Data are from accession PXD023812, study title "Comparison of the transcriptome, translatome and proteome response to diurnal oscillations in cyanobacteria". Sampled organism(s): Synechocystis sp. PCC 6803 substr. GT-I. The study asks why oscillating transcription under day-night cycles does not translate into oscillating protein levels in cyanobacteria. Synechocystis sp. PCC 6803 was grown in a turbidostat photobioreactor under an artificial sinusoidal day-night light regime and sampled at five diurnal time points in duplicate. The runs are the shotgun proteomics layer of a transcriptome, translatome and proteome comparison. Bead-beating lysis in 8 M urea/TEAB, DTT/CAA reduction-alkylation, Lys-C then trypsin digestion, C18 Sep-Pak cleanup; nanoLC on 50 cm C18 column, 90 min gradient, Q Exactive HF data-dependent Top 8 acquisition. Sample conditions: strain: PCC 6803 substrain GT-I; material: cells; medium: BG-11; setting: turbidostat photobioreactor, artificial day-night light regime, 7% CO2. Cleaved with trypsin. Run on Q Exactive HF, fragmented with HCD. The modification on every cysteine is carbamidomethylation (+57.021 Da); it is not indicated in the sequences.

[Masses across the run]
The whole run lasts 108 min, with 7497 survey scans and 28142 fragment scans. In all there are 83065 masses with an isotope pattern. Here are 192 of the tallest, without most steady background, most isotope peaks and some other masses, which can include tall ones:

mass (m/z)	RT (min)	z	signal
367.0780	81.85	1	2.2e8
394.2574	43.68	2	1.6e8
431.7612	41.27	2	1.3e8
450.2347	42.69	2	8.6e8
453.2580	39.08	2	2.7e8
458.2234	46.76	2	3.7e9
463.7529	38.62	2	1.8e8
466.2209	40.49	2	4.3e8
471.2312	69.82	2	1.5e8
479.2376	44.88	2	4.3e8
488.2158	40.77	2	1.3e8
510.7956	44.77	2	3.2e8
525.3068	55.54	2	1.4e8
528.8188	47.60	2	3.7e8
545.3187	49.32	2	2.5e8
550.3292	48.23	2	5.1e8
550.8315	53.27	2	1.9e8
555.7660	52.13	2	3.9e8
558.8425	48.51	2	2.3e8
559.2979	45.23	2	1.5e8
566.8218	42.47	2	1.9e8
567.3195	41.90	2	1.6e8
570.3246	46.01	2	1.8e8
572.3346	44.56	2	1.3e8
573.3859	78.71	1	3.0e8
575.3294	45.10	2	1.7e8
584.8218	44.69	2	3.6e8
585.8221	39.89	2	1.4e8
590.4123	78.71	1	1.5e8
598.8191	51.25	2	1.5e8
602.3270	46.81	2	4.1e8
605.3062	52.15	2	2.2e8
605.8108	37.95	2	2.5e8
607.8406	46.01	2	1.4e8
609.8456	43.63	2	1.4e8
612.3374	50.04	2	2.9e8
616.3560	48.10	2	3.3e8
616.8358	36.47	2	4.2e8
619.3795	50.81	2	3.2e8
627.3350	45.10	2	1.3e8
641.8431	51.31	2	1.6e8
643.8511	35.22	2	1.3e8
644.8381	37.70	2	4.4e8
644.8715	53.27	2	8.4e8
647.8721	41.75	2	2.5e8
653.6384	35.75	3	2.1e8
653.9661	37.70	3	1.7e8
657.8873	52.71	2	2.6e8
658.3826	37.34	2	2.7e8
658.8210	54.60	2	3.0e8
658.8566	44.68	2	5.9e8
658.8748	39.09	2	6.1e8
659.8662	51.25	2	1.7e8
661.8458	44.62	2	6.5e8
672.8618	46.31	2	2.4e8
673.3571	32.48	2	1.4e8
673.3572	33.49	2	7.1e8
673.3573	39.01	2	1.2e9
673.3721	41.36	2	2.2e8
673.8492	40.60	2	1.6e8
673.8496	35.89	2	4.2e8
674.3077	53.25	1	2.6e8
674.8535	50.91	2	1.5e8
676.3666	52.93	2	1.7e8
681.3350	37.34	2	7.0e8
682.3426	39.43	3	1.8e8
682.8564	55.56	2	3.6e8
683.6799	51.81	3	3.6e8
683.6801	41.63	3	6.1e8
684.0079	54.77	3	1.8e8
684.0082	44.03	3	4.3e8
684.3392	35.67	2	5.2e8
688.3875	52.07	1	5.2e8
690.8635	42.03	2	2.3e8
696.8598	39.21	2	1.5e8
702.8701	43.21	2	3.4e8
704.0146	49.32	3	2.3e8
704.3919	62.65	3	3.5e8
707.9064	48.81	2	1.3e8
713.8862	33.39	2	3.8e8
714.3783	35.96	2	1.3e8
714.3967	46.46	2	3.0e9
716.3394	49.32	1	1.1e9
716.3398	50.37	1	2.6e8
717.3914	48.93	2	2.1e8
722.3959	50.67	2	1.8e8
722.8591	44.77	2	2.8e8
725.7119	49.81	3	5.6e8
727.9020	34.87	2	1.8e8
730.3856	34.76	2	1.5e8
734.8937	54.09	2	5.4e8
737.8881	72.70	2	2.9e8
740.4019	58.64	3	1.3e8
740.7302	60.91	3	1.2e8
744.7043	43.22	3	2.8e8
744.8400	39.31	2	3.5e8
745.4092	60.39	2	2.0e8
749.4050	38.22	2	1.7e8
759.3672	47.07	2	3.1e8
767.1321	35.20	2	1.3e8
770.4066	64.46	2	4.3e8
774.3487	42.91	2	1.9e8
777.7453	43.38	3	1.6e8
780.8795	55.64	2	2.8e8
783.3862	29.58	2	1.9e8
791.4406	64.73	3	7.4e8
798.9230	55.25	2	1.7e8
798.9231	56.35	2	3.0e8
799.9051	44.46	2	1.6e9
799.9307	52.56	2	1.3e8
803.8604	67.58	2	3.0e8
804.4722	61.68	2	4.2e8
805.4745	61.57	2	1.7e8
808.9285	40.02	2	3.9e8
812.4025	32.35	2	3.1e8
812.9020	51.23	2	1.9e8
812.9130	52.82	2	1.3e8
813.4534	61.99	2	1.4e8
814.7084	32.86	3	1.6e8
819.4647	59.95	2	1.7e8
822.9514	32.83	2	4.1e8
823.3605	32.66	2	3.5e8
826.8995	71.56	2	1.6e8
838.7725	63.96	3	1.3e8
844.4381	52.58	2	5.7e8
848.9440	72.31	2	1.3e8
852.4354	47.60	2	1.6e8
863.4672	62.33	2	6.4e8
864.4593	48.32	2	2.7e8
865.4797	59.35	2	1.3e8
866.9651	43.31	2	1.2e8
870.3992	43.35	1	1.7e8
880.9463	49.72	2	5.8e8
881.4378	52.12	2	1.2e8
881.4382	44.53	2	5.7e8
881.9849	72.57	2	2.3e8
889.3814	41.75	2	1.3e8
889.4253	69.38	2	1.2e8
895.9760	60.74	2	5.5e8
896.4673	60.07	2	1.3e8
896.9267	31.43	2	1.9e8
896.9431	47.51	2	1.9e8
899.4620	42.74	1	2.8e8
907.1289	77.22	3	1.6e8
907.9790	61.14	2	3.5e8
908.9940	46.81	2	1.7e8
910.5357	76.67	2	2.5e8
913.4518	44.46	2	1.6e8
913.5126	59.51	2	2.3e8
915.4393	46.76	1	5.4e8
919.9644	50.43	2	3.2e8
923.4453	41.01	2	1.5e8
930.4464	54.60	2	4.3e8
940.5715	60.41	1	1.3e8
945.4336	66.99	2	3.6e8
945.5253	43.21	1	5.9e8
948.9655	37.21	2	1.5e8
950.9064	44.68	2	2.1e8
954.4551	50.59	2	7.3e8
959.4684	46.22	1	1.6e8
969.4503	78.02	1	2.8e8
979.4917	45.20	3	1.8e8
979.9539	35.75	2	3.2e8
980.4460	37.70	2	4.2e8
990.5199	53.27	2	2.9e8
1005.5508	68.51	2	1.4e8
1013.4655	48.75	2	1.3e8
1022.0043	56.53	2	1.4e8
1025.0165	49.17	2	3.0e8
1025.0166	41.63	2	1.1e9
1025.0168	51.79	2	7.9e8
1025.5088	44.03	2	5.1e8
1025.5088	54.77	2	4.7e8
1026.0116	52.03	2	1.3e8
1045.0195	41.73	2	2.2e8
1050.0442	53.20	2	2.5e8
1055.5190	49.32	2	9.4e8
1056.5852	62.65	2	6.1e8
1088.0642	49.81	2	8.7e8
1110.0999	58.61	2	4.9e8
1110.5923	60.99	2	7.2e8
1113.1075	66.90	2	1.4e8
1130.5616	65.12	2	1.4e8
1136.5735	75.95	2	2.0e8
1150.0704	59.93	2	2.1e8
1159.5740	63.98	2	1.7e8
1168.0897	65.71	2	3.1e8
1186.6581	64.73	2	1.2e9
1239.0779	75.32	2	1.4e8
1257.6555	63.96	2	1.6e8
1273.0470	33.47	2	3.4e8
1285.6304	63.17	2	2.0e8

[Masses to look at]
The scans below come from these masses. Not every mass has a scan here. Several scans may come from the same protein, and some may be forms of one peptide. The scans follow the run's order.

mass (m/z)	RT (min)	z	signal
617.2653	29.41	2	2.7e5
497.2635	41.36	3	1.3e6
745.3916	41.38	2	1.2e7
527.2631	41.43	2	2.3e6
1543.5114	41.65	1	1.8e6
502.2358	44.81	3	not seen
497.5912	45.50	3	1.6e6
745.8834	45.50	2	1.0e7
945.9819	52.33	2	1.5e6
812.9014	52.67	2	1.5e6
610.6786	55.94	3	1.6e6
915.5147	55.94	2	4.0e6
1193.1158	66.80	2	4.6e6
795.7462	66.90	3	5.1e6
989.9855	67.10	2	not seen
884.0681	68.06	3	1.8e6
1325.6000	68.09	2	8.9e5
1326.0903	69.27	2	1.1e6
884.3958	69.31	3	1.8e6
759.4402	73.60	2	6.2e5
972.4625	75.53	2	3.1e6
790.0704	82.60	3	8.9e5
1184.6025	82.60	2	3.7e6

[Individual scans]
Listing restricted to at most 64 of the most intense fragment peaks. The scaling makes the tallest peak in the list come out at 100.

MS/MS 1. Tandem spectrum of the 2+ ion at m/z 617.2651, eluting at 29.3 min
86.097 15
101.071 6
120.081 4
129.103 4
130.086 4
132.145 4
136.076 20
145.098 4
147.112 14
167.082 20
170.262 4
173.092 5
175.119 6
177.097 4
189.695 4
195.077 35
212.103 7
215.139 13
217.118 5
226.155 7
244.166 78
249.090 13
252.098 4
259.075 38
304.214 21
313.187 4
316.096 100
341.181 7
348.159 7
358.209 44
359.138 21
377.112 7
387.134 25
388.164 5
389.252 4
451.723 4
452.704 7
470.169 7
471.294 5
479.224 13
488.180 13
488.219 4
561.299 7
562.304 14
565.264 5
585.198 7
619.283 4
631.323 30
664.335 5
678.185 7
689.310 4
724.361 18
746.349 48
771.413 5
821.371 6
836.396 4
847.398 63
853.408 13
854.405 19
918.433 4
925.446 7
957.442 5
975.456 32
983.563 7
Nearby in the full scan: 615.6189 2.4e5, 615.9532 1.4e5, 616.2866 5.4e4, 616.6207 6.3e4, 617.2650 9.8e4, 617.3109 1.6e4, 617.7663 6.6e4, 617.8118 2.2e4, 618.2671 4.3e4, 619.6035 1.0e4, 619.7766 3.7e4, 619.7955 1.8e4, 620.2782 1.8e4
Labelled peaks: y1 147.112, y2 244.166, y3 358.209, y4 471.294, y5 631.323, y6 746.349, y7 847.398, y8 918.433, y9 975.456, b2 259.075, b3 316.096, b4 387.134, b5 488.180, y1-H2O 129.103, y1-NH3 130.086, y2-H2O 226.155, y3-NH3 341.181, y9-H2O 957.442, y9-H2O^2+ 479.224, b2-CH4SO 195.077, b3-CH4SO 252.098, b5-H2O 470.169, b6-H2O 585.198, a4 359.138, internal-AT-CO 145.098, internal-AT 173.092, internal-NP 212.103, internal-TDC 377.112, internal-CIN 388.164, imm. L/I 86.097, imm. Q 101.071
Ranking:
1. [Gln->pyro-Glu]-QM[Oxidation]GATDCINPK	99%

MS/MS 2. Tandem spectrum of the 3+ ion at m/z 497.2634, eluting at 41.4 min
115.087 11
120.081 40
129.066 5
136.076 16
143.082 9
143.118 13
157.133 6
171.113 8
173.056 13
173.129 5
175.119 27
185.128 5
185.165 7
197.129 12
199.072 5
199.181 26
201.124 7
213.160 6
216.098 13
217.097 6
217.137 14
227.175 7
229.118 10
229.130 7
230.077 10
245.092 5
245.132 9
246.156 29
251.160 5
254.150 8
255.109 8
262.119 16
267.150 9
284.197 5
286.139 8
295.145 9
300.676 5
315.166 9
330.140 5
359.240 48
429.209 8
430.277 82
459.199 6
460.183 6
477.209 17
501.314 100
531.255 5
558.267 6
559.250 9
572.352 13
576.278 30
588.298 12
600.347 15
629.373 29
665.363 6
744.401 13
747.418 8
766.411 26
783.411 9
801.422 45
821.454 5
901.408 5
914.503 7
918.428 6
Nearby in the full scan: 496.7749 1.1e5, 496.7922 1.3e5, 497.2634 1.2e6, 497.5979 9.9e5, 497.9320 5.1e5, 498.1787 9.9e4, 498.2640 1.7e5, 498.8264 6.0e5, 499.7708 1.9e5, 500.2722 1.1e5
Labelled peaks: y1 175.119, y2 246.156, y3 359.240, y4 430.277, y5 501.314, y5^2+ 251.160, y6 572.352, y7 629.373, y8 744.401, y9 801.422, y10 914.503, b2 262.119, b4 477.209, b5 576.278, b9 918.428, y2-NH3 229.130, y9-H2O 783.411, b2-NH3 245.092, b4-H2O 459.199, b4-NH3 460.183, b5-H2O 558.267, b5-NH3 559.250, b9-NH3 901.408, internal-AA-CO 115.087, internal-GA 129.066, internal-AA 143.082, internal-LG-CO 143.118, internal-AI-CO 157.133, internal-LG 171.113, internal-GD 173.056, internal-AI 185.128, internal-VL-CO 185.165, internal-VL 213.160, internal-SQ 216.098, internal-GDG 230.077, internal-LGD 286.139, internal-SQV 315.166, internal-NSQ 330.140, internal-NSQV 429.209, imm. F 120.081
Ranking:
1. FNSQVLGDGAAAIAR	99%

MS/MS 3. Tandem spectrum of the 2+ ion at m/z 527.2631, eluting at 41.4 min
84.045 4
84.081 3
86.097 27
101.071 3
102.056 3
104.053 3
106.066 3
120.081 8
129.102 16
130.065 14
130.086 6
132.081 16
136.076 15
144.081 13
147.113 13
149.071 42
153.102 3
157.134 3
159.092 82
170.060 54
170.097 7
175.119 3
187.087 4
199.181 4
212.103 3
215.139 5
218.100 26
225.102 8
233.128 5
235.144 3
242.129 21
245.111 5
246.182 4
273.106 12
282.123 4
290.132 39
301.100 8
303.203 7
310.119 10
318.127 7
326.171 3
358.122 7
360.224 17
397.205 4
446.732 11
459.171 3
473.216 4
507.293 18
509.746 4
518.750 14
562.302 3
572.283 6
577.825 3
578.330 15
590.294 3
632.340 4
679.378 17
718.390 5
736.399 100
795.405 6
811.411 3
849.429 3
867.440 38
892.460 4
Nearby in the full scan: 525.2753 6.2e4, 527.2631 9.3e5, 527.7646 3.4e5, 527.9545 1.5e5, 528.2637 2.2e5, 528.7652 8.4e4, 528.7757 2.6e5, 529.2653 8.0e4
Labelled peaks: y1 147.113, y2 246.182, y3 303.203, y4 360.224, y5 507.293, y6 578.330, y7 679.378, y8 736.399, y9 867.440, b2 318.127, y1-H2O 129.102, y1-NH3 130.086, y8-H2O 718.390, y9-H2O 849.429, a2 290.132, prec-NH3^2+ 518.750, imm. K-NH3 84.081, imm. M 104.053, imm. F 120.081, imm. W 159.092
Ranking:
1. WMGTAFGGVK	99%

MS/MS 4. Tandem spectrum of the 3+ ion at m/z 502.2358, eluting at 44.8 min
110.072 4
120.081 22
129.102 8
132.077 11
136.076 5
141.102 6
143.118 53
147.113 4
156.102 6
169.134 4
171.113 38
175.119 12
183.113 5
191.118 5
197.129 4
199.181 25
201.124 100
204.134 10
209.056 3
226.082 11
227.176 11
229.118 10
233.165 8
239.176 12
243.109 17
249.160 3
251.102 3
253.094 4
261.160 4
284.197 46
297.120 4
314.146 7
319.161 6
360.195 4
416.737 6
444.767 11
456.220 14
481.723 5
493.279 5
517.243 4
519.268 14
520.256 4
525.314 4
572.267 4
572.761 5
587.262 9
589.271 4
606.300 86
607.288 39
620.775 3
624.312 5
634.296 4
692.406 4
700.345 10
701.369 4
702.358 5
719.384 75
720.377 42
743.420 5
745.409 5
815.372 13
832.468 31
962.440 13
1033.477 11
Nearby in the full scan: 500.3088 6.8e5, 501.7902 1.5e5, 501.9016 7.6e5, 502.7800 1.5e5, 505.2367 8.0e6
Labelled peaks: y1 147.113, y2 204.134, y3 319.161, y4 456.220, y5 587.262, y6 700.345, y7 815.372, y8 962.440, y8^2+ 481.723, y9 1033.477, y9^2+ 517.243, b2 229.118, y1-H2O 129.102, y10-H2O^2+ 572.267, y10-NH3^2+ 572.761, a2 201.124, internal-NQA 314.146, imm. H 110.072, imm. F 120.081
Ranking:
1. DINQAFDLMHDGK with an M+1 precursor	99%

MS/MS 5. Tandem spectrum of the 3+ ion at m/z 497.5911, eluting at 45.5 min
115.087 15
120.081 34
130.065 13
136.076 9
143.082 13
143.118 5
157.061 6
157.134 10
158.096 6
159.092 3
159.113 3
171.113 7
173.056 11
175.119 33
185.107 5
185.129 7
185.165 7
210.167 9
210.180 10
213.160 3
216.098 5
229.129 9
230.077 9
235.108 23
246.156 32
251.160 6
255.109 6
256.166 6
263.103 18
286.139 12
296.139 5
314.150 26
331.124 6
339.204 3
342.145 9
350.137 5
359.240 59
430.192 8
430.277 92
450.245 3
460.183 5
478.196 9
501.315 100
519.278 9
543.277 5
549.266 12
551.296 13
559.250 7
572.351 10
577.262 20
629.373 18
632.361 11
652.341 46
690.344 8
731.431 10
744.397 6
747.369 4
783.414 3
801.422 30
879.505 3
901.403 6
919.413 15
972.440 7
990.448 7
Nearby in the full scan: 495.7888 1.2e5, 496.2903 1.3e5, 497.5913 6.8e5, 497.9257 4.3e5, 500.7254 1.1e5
Against scan 2, the neutral mass is about 0.98 Da heavier. The peaks in common include scan 2's y3, y4, y5, y5^2+, y6, y7, y8 and y9. Shifted by that mass: that scan's b2 to 263.103, b4 to 478.196, b5 to 577.262, b9 to 919.413.
Labelled peaks: y1 175.119, y2 246.156, y3 359.240, y4 430.277, y5 501.315, y5^2+ 251.160, y6 572.351, y7 629.373, y8 744.397, y9 801.422, b2 263.103, b3 350.137, b4 478.196, b5 577.262, b6 690.344, b7 747.369, b9 919.413, b10 990.448, y2-NH3 229.129, y9-H2O 783.414, b4-H2O 460.183, b5-H2O 559.250, b9-H2O 901.403, b10-H2O 972.440, a2 235.108, a5 549.266, internal-AA-CO 115.087, internal-AA 143.082, internal-LG-CO 143.118, internal-AI-CO 157.134, internal-LG 171.113, internal-GD 173.056, internal-AI 185.129, internal-VL-CO 185.165, internal-VL 213.160, internal-SQ 216.098, internal-GDG 230.077, internal-AAI 256.166, internal-LGD 286.139, internal-N[Deamidated]SQ 331.124, internal-N[Deamidated]SQV 430.192, imm. F 120.081
Ranking:
1. FN[Deamidated]SQVLGDGAAAIAR	98%

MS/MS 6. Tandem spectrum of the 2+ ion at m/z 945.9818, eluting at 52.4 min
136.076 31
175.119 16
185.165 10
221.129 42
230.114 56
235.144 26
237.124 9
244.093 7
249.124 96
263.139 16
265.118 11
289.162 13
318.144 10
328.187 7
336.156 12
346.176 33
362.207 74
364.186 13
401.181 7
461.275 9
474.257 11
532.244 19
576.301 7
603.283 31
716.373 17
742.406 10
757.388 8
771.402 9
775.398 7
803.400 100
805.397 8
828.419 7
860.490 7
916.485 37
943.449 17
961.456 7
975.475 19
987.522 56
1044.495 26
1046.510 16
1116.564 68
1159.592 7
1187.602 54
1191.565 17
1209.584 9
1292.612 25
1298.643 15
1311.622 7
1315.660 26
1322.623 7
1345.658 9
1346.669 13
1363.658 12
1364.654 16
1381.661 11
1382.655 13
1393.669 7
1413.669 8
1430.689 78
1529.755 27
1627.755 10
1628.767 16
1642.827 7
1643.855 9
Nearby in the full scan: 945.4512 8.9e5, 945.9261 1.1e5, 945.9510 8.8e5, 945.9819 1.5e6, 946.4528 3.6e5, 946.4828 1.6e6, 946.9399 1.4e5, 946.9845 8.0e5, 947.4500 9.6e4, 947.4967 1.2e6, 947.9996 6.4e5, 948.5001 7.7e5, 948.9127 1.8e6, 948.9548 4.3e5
Labelled peaks: y1 175.119, y2 289.162, y4 532.244, y5 603.283, y6 716.373, y7 803.400, y8 916.485, y9 987.522, y10 1116.564, y11 1187.602, y12 1315.660, y13 1430.689, y14 1529.755, y15 1642.827, b2 249.124, b3 362.207, b4 461.275, b5 576.301, b7 775.398, b9 975.475, y3-NH3 401.181, y12-NH3 1298.643, y13-NH3 1413.669, b7-H2O 757.388, a2 221.129, internal-DQ 244.093, internal-LVD 328.187
Ranking:
1. TFLVDQAEAISLANENR	99%

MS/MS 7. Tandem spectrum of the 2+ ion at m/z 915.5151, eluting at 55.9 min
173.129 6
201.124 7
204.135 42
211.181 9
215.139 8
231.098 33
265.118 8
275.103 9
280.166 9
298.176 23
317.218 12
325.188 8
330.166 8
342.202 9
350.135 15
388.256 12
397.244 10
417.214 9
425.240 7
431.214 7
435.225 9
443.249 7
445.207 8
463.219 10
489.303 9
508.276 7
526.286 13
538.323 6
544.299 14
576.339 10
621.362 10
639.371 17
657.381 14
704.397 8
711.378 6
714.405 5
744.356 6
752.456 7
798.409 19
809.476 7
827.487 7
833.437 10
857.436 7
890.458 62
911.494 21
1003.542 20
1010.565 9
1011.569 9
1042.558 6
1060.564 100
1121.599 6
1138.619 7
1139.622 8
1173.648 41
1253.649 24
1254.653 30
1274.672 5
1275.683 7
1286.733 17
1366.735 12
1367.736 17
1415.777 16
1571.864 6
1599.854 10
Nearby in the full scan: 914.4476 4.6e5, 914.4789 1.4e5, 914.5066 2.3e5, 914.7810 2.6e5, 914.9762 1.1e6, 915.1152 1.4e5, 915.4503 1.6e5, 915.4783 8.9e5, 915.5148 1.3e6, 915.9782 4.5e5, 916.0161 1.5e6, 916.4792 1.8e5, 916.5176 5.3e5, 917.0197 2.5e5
Labelled peaks: y2 204.135, y3 317.218, y4 388.256, y5 489.303, y6 576.339, y7 704.397, y8 833.437, y9 890.458, y10 1003.542, y11 1060.564, y12 1173.648, y13 1286.733, y14 1415.777, b2 215.139, b5 544.299, b6 657.381, b8 827.487, y11-H2O 1042.558, b3-H2O 298.176, b4-H2O 397.244, b5-H2O 526.286, b6-H2O 639.371, b7-H2O 752.456, b8-H2O 809.476, internal-TV-CO 173.129, internal-TV 201.124, internal-TVE 330.166, internal-VEL 342.202, internal-TTVE 431.214, internal-TVEL 443.249
Ranking:
1. LTTVELLGLGEQSTAIGK	99%

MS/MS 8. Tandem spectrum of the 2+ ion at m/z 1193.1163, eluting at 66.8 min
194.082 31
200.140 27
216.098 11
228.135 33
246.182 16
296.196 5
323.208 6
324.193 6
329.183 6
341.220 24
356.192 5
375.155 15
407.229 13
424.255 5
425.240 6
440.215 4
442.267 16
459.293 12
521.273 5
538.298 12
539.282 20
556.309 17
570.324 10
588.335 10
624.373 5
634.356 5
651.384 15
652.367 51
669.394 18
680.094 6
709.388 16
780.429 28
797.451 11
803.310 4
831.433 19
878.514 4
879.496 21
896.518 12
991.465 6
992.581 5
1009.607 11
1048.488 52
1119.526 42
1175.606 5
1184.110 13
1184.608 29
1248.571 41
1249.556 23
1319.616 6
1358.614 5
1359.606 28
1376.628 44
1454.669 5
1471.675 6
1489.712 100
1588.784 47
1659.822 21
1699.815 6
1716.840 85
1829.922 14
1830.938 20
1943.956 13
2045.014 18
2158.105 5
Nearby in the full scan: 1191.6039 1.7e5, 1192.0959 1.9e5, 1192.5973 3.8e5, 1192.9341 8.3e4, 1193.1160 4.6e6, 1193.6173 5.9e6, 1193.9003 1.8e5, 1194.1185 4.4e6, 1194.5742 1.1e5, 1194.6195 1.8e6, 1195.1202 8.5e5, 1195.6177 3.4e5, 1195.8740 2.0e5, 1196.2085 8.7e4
Labelled peaks: y2 246.182, y4 459.293, y5 588.335, y7 831.433, y8 991.465, y9 1048.488, y10 1119.526, y11 1248.571, y12 1376.628, y13 1489.712, y14 1588.784, y15 1659.822, y16 1716.840, y17 1829.922, y18 1943.956, y19 2045.014, y20 2158.105, b2 228.135, b3 341.220, b4 442.267, b5 556.309, b6 669.394, b8 797.451, b9 896.518, b10 1009.607, y5-H2O 570.324, y12-H2O 1358.614, y12-NH3 1359.606, y16-NH3 1699.815, b3-H2O 323.208, b3-NH3 324.193, b4-H2O 424.255, b4-NH3 425.240, b5-H2O 538.298, b5-NH3 539.282, b6-H2O 651.384, b6-NH3 652.367, b7-NH3 709.388, b8-NH3 780.429, b9-H2O 878.514, b9-NH3 879.496, b10-NH3 992.581, a2 200.140, prec-H2O^2+ 1184.110, prec-NH3^2+ 1184.608, internal-TN 216.098, internal-LTN 329.183, internal-NLGA 356.192, y17 M+1 1830.938
Ranking:
1. QVLTNLGAVLQEAGCGWENVVK	99%

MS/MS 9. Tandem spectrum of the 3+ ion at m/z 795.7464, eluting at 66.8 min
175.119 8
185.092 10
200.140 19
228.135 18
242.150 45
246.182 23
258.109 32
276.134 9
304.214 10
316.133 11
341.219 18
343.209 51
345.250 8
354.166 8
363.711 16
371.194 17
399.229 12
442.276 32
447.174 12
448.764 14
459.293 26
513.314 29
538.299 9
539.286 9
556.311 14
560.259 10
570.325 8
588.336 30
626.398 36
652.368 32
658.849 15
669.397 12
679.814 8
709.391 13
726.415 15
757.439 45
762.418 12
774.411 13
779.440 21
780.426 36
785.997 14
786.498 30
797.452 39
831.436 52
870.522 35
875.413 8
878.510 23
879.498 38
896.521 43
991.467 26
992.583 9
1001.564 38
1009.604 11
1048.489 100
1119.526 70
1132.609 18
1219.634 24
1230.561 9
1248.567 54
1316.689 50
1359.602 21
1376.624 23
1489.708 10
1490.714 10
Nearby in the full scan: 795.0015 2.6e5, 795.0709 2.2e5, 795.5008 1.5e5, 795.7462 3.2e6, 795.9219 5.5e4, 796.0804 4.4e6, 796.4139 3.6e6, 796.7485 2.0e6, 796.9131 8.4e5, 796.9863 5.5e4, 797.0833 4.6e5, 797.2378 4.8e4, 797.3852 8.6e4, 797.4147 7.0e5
Same neutral mass as scan 8, in a different charge state and at about the same time. Shared peaks include that scan's y5, y7, y8, y9, y10, y11, y12 and y13.
Labelled peaks: y2 246.182, y3 345.250, y4 459.293, y5 588.336, y6 774.411, y7 831.436, y8 991.467, y9 1048.489, y10 1119.526, y11 1248.567, y12 1376.624, y13 1489.708, b2 228.135, b3 341.219, b5 556.311, b6 669.397, b7 726.415, b8 797.452, b9 896.521, b10 1009.604, y5-H2O 570.325, y11-H2O 1230.561, y12-NH3 1359.602, y12-H2O^2+ 679.814, b5-H2O 538.299, b5-NH3 539.286, b6-NH3 652.368, b7-NH3 709.391, b8-H2O 779.440, b8-NH3 780.426, b9-H2O 878.510, b9-NH3 879.498, b10-NH3 992.583, a2 200.140, internal-LQ 242.150, internal-QE 258.109, internal-LQE 371.194, y13 M+1 1490.714
Ranking:
1. QVLTNLGAVLQEAGCGWENVVK	99%

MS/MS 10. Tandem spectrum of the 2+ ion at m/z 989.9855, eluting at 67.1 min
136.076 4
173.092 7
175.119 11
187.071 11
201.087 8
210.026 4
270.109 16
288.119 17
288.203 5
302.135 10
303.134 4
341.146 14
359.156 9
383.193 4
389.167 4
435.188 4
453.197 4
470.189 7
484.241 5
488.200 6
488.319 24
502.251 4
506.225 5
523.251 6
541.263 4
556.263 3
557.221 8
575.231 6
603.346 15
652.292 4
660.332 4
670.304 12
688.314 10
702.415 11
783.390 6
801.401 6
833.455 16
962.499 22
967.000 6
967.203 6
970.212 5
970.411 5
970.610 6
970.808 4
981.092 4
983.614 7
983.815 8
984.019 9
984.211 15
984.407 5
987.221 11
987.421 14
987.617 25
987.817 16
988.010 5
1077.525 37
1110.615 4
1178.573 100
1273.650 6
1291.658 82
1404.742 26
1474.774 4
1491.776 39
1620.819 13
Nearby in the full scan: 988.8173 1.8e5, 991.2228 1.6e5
Labelled peaks: y1 175.119, y2 288.203, y4 488.319, y5 603.346, y6 702.415, y7 833.455, y8 962.499, y9 1077.525, y10 1178.573, y11 1291.658, y12 1404.742, y13 1491.776, y14 1620.819, b2 187.071, b3 288.119, b4 359.156, b5 488.200, b6 575.231, b7 688.314, b8 801.401, y11-H2O 1273.650, b3-H2O 270.109, b4-H2O 341.146, b5-H2O 470.189, b6-H2O 557.221, b7-H2O 670.304, b8-H2O 783.390, internal-TA 173.092, internal-AE 201.087, internal-ETA 302.135, internal-TAES 389.167
Ranking:
1. GETAESLLTDEMVDSLLR	99%

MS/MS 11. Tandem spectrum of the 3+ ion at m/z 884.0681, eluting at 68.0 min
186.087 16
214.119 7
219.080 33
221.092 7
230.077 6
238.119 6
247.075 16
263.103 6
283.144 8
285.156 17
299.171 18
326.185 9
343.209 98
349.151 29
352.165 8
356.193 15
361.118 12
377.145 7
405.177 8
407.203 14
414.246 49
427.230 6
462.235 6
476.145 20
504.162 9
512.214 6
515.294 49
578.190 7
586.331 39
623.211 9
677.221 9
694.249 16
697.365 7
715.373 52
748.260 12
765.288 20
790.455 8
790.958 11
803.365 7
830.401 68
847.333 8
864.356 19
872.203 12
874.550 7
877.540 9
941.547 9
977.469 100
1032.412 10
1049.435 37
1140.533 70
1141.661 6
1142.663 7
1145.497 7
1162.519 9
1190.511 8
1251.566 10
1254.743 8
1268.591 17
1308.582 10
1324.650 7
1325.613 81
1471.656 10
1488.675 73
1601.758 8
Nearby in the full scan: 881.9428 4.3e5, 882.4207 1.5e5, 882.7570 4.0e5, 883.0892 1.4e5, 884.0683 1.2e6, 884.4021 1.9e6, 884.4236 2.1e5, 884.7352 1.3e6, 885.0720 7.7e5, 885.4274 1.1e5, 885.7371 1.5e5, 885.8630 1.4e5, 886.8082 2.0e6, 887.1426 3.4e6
Labelled peaks: y3 343.209, y4 414.246, y5 515.294, y6 586.331, y7 715.373, y8 830.401, y9 977.469, y10 1140.533, y11 1268.591, y12 1325.613, y13 1488.675, y14 1601.758, b2 247.075, b3 361.118, b4 476.145, b5 623.211, b6 694.249, b7 765.288, b8 864.356, b10 1049.435, b11 1162.519, y3-NH3 326.185, y6-NH3^2+ 285.156, y7-H2O 697.365, y11-NH3 1251.566, y13-NH3 1471.656, b6-NH3 677.221, b7-NH3 748.260, b8-NH3 847.333, b10-NH3 1032.412, b11-NH3 1145.497, a2 219.080, internal-NA 186.087, internal-VN 214.119, internal-YG 221.092, internal-ND 230.077, internal-DF 263.103, internal-NAI 299.171, internal-YGQ 349.151, internal-AAVN 356.193, internal-NDF 377.145, internal-DFAA 405.177, internal-NAIY 462.235, internal-YGQY 512.214
Ranking:
1. DMNDFAAVNAIYGQYFDEATAPAR	99%

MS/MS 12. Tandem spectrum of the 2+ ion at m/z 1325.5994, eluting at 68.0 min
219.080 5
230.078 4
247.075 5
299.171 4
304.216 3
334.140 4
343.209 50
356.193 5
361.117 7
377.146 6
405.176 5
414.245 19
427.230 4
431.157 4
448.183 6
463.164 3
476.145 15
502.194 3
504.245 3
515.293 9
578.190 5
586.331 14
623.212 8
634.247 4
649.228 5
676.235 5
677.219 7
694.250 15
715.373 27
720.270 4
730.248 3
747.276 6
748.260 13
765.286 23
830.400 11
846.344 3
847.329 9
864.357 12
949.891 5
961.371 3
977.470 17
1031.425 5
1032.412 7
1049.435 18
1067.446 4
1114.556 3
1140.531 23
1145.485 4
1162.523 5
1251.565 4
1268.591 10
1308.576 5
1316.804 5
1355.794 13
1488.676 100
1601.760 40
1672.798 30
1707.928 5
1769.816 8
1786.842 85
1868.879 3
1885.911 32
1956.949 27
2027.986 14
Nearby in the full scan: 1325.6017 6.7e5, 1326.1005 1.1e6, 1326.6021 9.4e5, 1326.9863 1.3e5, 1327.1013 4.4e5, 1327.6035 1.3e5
Same neutral mass as scan 11, at another charge and at about the same time. Shared peaks include that scan's y6, y7, y8, y9, y10, y11, y13 and y14.
Labelled peaks: y3 343.209, y4 414.245, y5 515.293, y6 586.331, y7 715.373, y8 830.400, y9 977.470, y10 1140.531, y11 1268.591, y13 1488.676, y14 1601.760, y15 1672.798, y16 1786.842, y17 1885.911, y18 1956.949, y19 2027.986, b2 247.075, b3 361.117, b4 476.145, b5 623.212, b6 694.250, b7 765.286, b8 864.357, b10 1049.435, b11 1162.523, y11-NH3 1251.565, y16-NH3 1769.816, y17-NH3 1868.879, b6-H2O 676.235, b6-NH3 677.219, b7-H2O 747.276, b7-NH3 748.260, b8-H2O 846.344, b8-NH3 847.329, b9-NH3 961.371, b10-H2O 1031.425, b10-NH3 1032.412, b11-NH3 1145.485, a2 219.080, internal-ND 230.078, internal-NAI 299.171, internal-DFA 334.140, internal-AAVN 356.193, internal-NDF 377.146, internal-DFAA 405.176, internal-NDFA 448.183
Ranking:
1. DMNDFAAVNAIYGQYFDEATAPAR	99%

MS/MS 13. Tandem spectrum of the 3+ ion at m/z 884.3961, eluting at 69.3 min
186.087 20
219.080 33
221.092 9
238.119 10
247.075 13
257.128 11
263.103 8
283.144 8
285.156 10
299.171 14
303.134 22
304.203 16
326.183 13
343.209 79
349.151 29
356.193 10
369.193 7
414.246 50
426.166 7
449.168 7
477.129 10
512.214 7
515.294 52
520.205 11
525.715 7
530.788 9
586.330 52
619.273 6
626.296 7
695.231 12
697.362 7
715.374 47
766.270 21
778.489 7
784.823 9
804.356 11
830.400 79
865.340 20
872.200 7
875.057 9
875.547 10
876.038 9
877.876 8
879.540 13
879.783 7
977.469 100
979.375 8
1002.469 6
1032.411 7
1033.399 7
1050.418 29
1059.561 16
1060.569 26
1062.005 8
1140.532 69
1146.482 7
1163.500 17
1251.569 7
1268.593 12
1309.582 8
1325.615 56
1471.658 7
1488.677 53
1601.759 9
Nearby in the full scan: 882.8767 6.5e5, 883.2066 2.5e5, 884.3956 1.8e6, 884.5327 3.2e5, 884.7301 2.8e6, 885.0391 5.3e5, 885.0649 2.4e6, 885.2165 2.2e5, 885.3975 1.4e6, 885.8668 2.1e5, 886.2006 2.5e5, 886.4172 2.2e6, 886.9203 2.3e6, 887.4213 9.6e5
Relative to scan 12, the neutral mass is about 0.98 Da heavier. Shared peaks include scan 12's y6, y7, y8, y9, y10, y11, y13 and y14. Moved by the same mass: that scan's b4 to 477.129, b6 to 695.231, b7 to 766.270, b8 to 865.340, b10 to 1050.418.
Labelled peaks: y3 343.209, y4 414.246, y5 515.294, y6 586.330, y7 715.374, y8 830.400, y9 977.469, y10 1140.532, y11 1268.593, y12 1325.615, y13 1488.677, y14 1601.759, b2 247.075, b4 477.129, b6 695.231, b7 766.270, b8 865.340, b9 979.375, b10 1050.418, b11 1163.500, y3-NH3 326.183, y6-NH3^2+ 285.156, y7-H2O 697.362, y11-NH3 1251.569, y13-NH3 1471.658, b10-H2O 1032.411, b10-NH3 1033.399, b11-NH3 1146.482, a2 219.080, internal-NA 186.087, internal-YG 221.092, internal-DF 263.103, internal-NAI 299.171, internal-YGQ 349.151, internal-AAVN 356.193, internal-YFD 426.166, internal-N[Deamidated]DFA 449.168, internal-YGQY 512.214
Ranking:
1. DMN[Deamidated]DFAAVNAIYGQYFDEATAPAR	95%

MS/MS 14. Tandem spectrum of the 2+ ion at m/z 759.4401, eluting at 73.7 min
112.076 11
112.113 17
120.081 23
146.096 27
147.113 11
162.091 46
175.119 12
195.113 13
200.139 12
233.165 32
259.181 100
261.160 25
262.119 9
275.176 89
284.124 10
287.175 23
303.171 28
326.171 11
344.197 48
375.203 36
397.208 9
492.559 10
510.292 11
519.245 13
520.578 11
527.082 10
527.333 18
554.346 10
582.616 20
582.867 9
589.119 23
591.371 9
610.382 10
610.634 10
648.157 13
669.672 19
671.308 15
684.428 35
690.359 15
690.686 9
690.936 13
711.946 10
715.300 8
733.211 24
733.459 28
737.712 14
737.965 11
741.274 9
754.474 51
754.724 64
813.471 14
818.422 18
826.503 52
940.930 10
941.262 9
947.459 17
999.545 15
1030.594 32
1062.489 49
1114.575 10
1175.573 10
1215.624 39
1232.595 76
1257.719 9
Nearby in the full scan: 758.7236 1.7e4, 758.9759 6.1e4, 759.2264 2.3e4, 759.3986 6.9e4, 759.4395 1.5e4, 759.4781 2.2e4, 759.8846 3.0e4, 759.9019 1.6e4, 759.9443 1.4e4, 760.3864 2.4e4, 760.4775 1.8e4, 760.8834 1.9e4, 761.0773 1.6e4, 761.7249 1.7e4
Labelled peaks: y1 147.113, y8 826.503, y10 1030.594, y12 1257.719, b2 261.160, b3 375.203, a2 233.165, imm. F 120.081
Ranking:
1. LFNLGFPADLLLGK	90%

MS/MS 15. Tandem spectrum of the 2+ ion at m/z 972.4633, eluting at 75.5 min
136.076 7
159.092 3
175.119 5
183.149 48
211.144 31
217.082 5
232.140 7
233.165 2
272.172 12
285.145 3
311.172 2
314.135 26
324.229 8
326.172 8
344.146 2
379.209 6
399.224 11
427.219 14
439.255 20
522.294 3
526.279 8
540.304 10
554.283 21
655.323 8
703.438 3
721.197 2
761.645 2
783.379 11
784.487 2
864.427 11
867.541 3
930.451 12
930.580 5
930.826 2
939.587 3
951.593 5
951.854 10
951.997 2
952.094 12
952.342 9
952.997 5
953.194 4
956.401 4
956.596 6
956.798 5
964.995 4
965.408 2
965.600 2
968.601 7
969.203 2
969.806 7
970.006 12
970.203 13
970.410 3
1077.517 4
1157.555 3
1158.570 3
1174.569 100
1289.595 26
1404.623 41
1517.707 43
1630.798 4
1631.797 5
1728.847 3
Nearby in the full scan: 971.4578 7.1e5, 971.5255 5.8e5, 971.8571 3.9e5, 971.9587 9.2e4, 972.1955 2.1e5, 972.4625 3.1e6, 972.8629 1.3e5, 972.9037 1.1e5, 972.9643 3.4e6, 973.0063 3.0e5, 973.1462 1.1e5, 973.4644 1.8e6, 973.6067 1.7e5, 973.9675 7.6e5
Labelled peaks: y1 175.119, y2 232.140, y3 379.209, y4 526.279, y6 783.379, y7 930.451, y8 1077.517, y9 1174.569, y11 1404.623, y12 1517.707, y13 1630.798, y14^2+ 864.427, b2 217.082, b3 314.135, b4 427.219, b5 540.304, b11 1289.595, b5-H2O 522.294, a4 399.224, internal-PI-CO 183.149, internal-PI 211.144, internal-PIL 324.229, internal-DPI 326.172, internal-LDD 344.146, internal-DPIL 439.255, internal-PILDD 554.283, y13 M+1 1631.797
Ranking:
1. TDPILDDPFFQEFFGR	99%

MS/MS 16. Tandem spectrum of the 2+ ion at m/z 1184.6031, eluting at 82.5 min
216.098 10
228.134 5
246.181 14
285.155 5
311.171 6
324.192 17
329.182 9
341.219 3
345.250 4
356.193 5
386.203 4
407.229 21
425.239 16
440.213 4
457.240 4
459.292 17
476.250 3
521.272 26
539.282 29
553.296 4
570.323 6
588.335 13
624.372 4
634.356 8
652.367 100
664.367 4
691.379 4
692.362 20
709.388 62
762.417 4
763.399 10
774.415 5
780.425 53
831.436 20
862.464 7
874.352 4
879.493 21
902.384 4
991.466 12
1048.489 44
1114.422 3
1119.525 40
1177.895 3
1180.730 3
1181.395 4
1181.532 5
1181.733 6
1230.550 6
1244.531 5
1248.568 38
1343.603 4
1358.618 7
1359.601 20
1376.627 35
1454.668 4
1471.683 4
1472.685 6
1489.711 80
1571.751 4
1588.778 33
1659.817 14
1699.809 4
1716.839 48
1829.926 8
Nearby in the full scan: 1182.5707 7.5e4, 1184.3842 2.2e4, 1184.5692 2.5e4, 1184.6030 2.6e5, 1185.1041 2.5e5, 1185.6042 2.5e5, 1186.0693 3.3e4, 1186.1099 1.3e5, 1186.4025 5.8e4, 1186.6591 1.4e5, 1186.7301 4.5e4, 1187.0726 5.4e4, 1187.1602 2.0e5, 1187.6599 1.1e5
Relative to scan 9, the neutral mass is about 17.03 Da lighter. The peaks in common include that scan's y6, y7, y8, y9, y10, y11, y12 and y13. Shifted by that mass: scan 9's b3 to 324.192, b5 to 539.282, b6 to 652.367, b7 to 709.388, b8 to 780.425.
Labelled peaks: y2 246.181, y3 345.250, y4 459.292, y5 588.335, y6 774.415, y7 831.436, y8 991.466, y9 1048.489, y10 1119.525, y11 1248.568, y12 1376.627, y13 1489.711, y14 1588.778, y15 1659.817, y16 1716.839, y17 1829.926, b3 324.192, b4 425.239, b5 539.282, b6 652.367, b7 709.388, b8 780.425, b9 879.493, y5-H2O 570.323, y11-H2O 1230.550, y12-H2O 1358.618, y12-NH3 1359.601, y13-NH3 1472.685, y14-NH3 1571.751, y16-NH3 1699.809, b4-H2O 407.229, b5-H2O 521.272, b6-H2O 634.356, b7-H2O 691.379, b7-NH3 692.362, b8-H2O 762.417, b8-NH3 763.399, b9-NH3 862.464, a6 624.372, internal-TN 216.098, internal-NL 228.134, internal-NLG 285.155, internal-LTN-H2O 311.171, internal-LTN 329.182, internal-VLQ 341.219, internal-NLGA 356.193, internal-TNLG 386.203
Ranking:
1. [Gln->pyro-Glu]-QVLTNLGAVLQEAGCGWENVVK	99%

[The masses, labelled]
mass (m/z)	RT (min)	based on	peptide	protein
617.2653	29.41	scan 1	[Gln->pyro-Glu]-QM[Oxidation]GATDCINPK	frmA
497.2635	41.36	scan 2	FNSQVLGDGAAAIAR	pepA
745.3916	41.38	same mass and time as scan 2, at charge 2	FNSQVLGDGAAAIAR	pepA
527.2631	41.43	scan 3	WMGTAFGGVK	frmA
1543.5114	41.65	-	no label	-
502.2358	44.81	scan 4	DINQAFDLMHDGK with an M+1 precursor	frmA
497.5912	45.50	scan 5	FN[Deamidated]SQVLGDGAAAIAR	pepA
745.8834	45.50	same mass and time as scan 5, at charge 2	FN[Deamidated]SQVLGDGAAAIAR	pepA
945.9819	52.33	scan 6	TFLVDQAEAISLANENR	Sll1390 protein (P74145)
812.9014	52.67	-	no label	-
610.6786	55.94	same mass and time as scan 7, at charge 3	LTTVELLGLGEQSTAIGK	pepA
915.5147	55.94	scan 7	LTTVELLGLGEQSTAIGK	pepA
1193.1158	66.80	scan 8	QVLTNLGAVLQEAGCGWENVVK	slr0709
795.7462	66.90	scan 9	QVLTNLGAVLQEAGCGWENVVK	slr0709
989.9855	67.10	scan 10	GETAESLLTDEMVDSLLR	Sll1390 protein (P74145)
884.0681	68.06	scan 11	DMNDFAAVNAIYGQYFDEATAPAR	slr0709
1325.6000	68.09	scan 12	DMNDFAAVNAIYGQYFDEATAPAR	slr0709
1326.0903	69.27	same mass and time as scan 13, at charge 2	DMN[Deamidated]DFAAVNAIYGQYFDEATAPAR	slr0709
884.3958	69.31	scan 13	DMN[Deamidated]DFAAVNAIYGQYFDEATAPAR	slr0709
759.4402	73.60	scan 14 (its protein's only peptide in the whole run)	LFNLGFPADLLLGK	Circadian input-output histidine kinase CikA (P73828) (rests on one peptide)
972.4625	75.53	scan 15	TDPILDDPFFQEFFGR	hhoA
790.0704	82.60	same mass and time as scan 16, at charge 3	[Gln->pyro-Glu]-QVLTNLGAVLQEAGCGWENVVK	slr0709
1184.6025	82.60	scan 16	[Gln->pyro-Glu]-QVLTNLGAVLQEAGCGWENVVK	slr0709

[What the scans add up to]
- Scans 1, 3 and 4: 3 peptides of S-(hydroxymethyl)glutathione dehydrogenase (frmA, P73138). These scans cover residues 229-239, 309-318 and 349-361 of its 369 residues.
- Scans 2, 5 and 7: 2 peptides of Probable cytosol aminopeptidase (pepA, P73971). These scans cover residues 85-99 and 152-169 of its 492 residues.
- Scans 6 and 10: 2 peptides of Sll1390 protein (sll1390, P74145). These scans cover residues 61-77 and 145-162 of its 249 residues.
- Scans 8, 9, 11, 12, 13 and 16: 2 peptides of RutC family protein slr0709 (slr0709, P52761). These scans cover residues 55-76 and 83-106 of its 130 residues.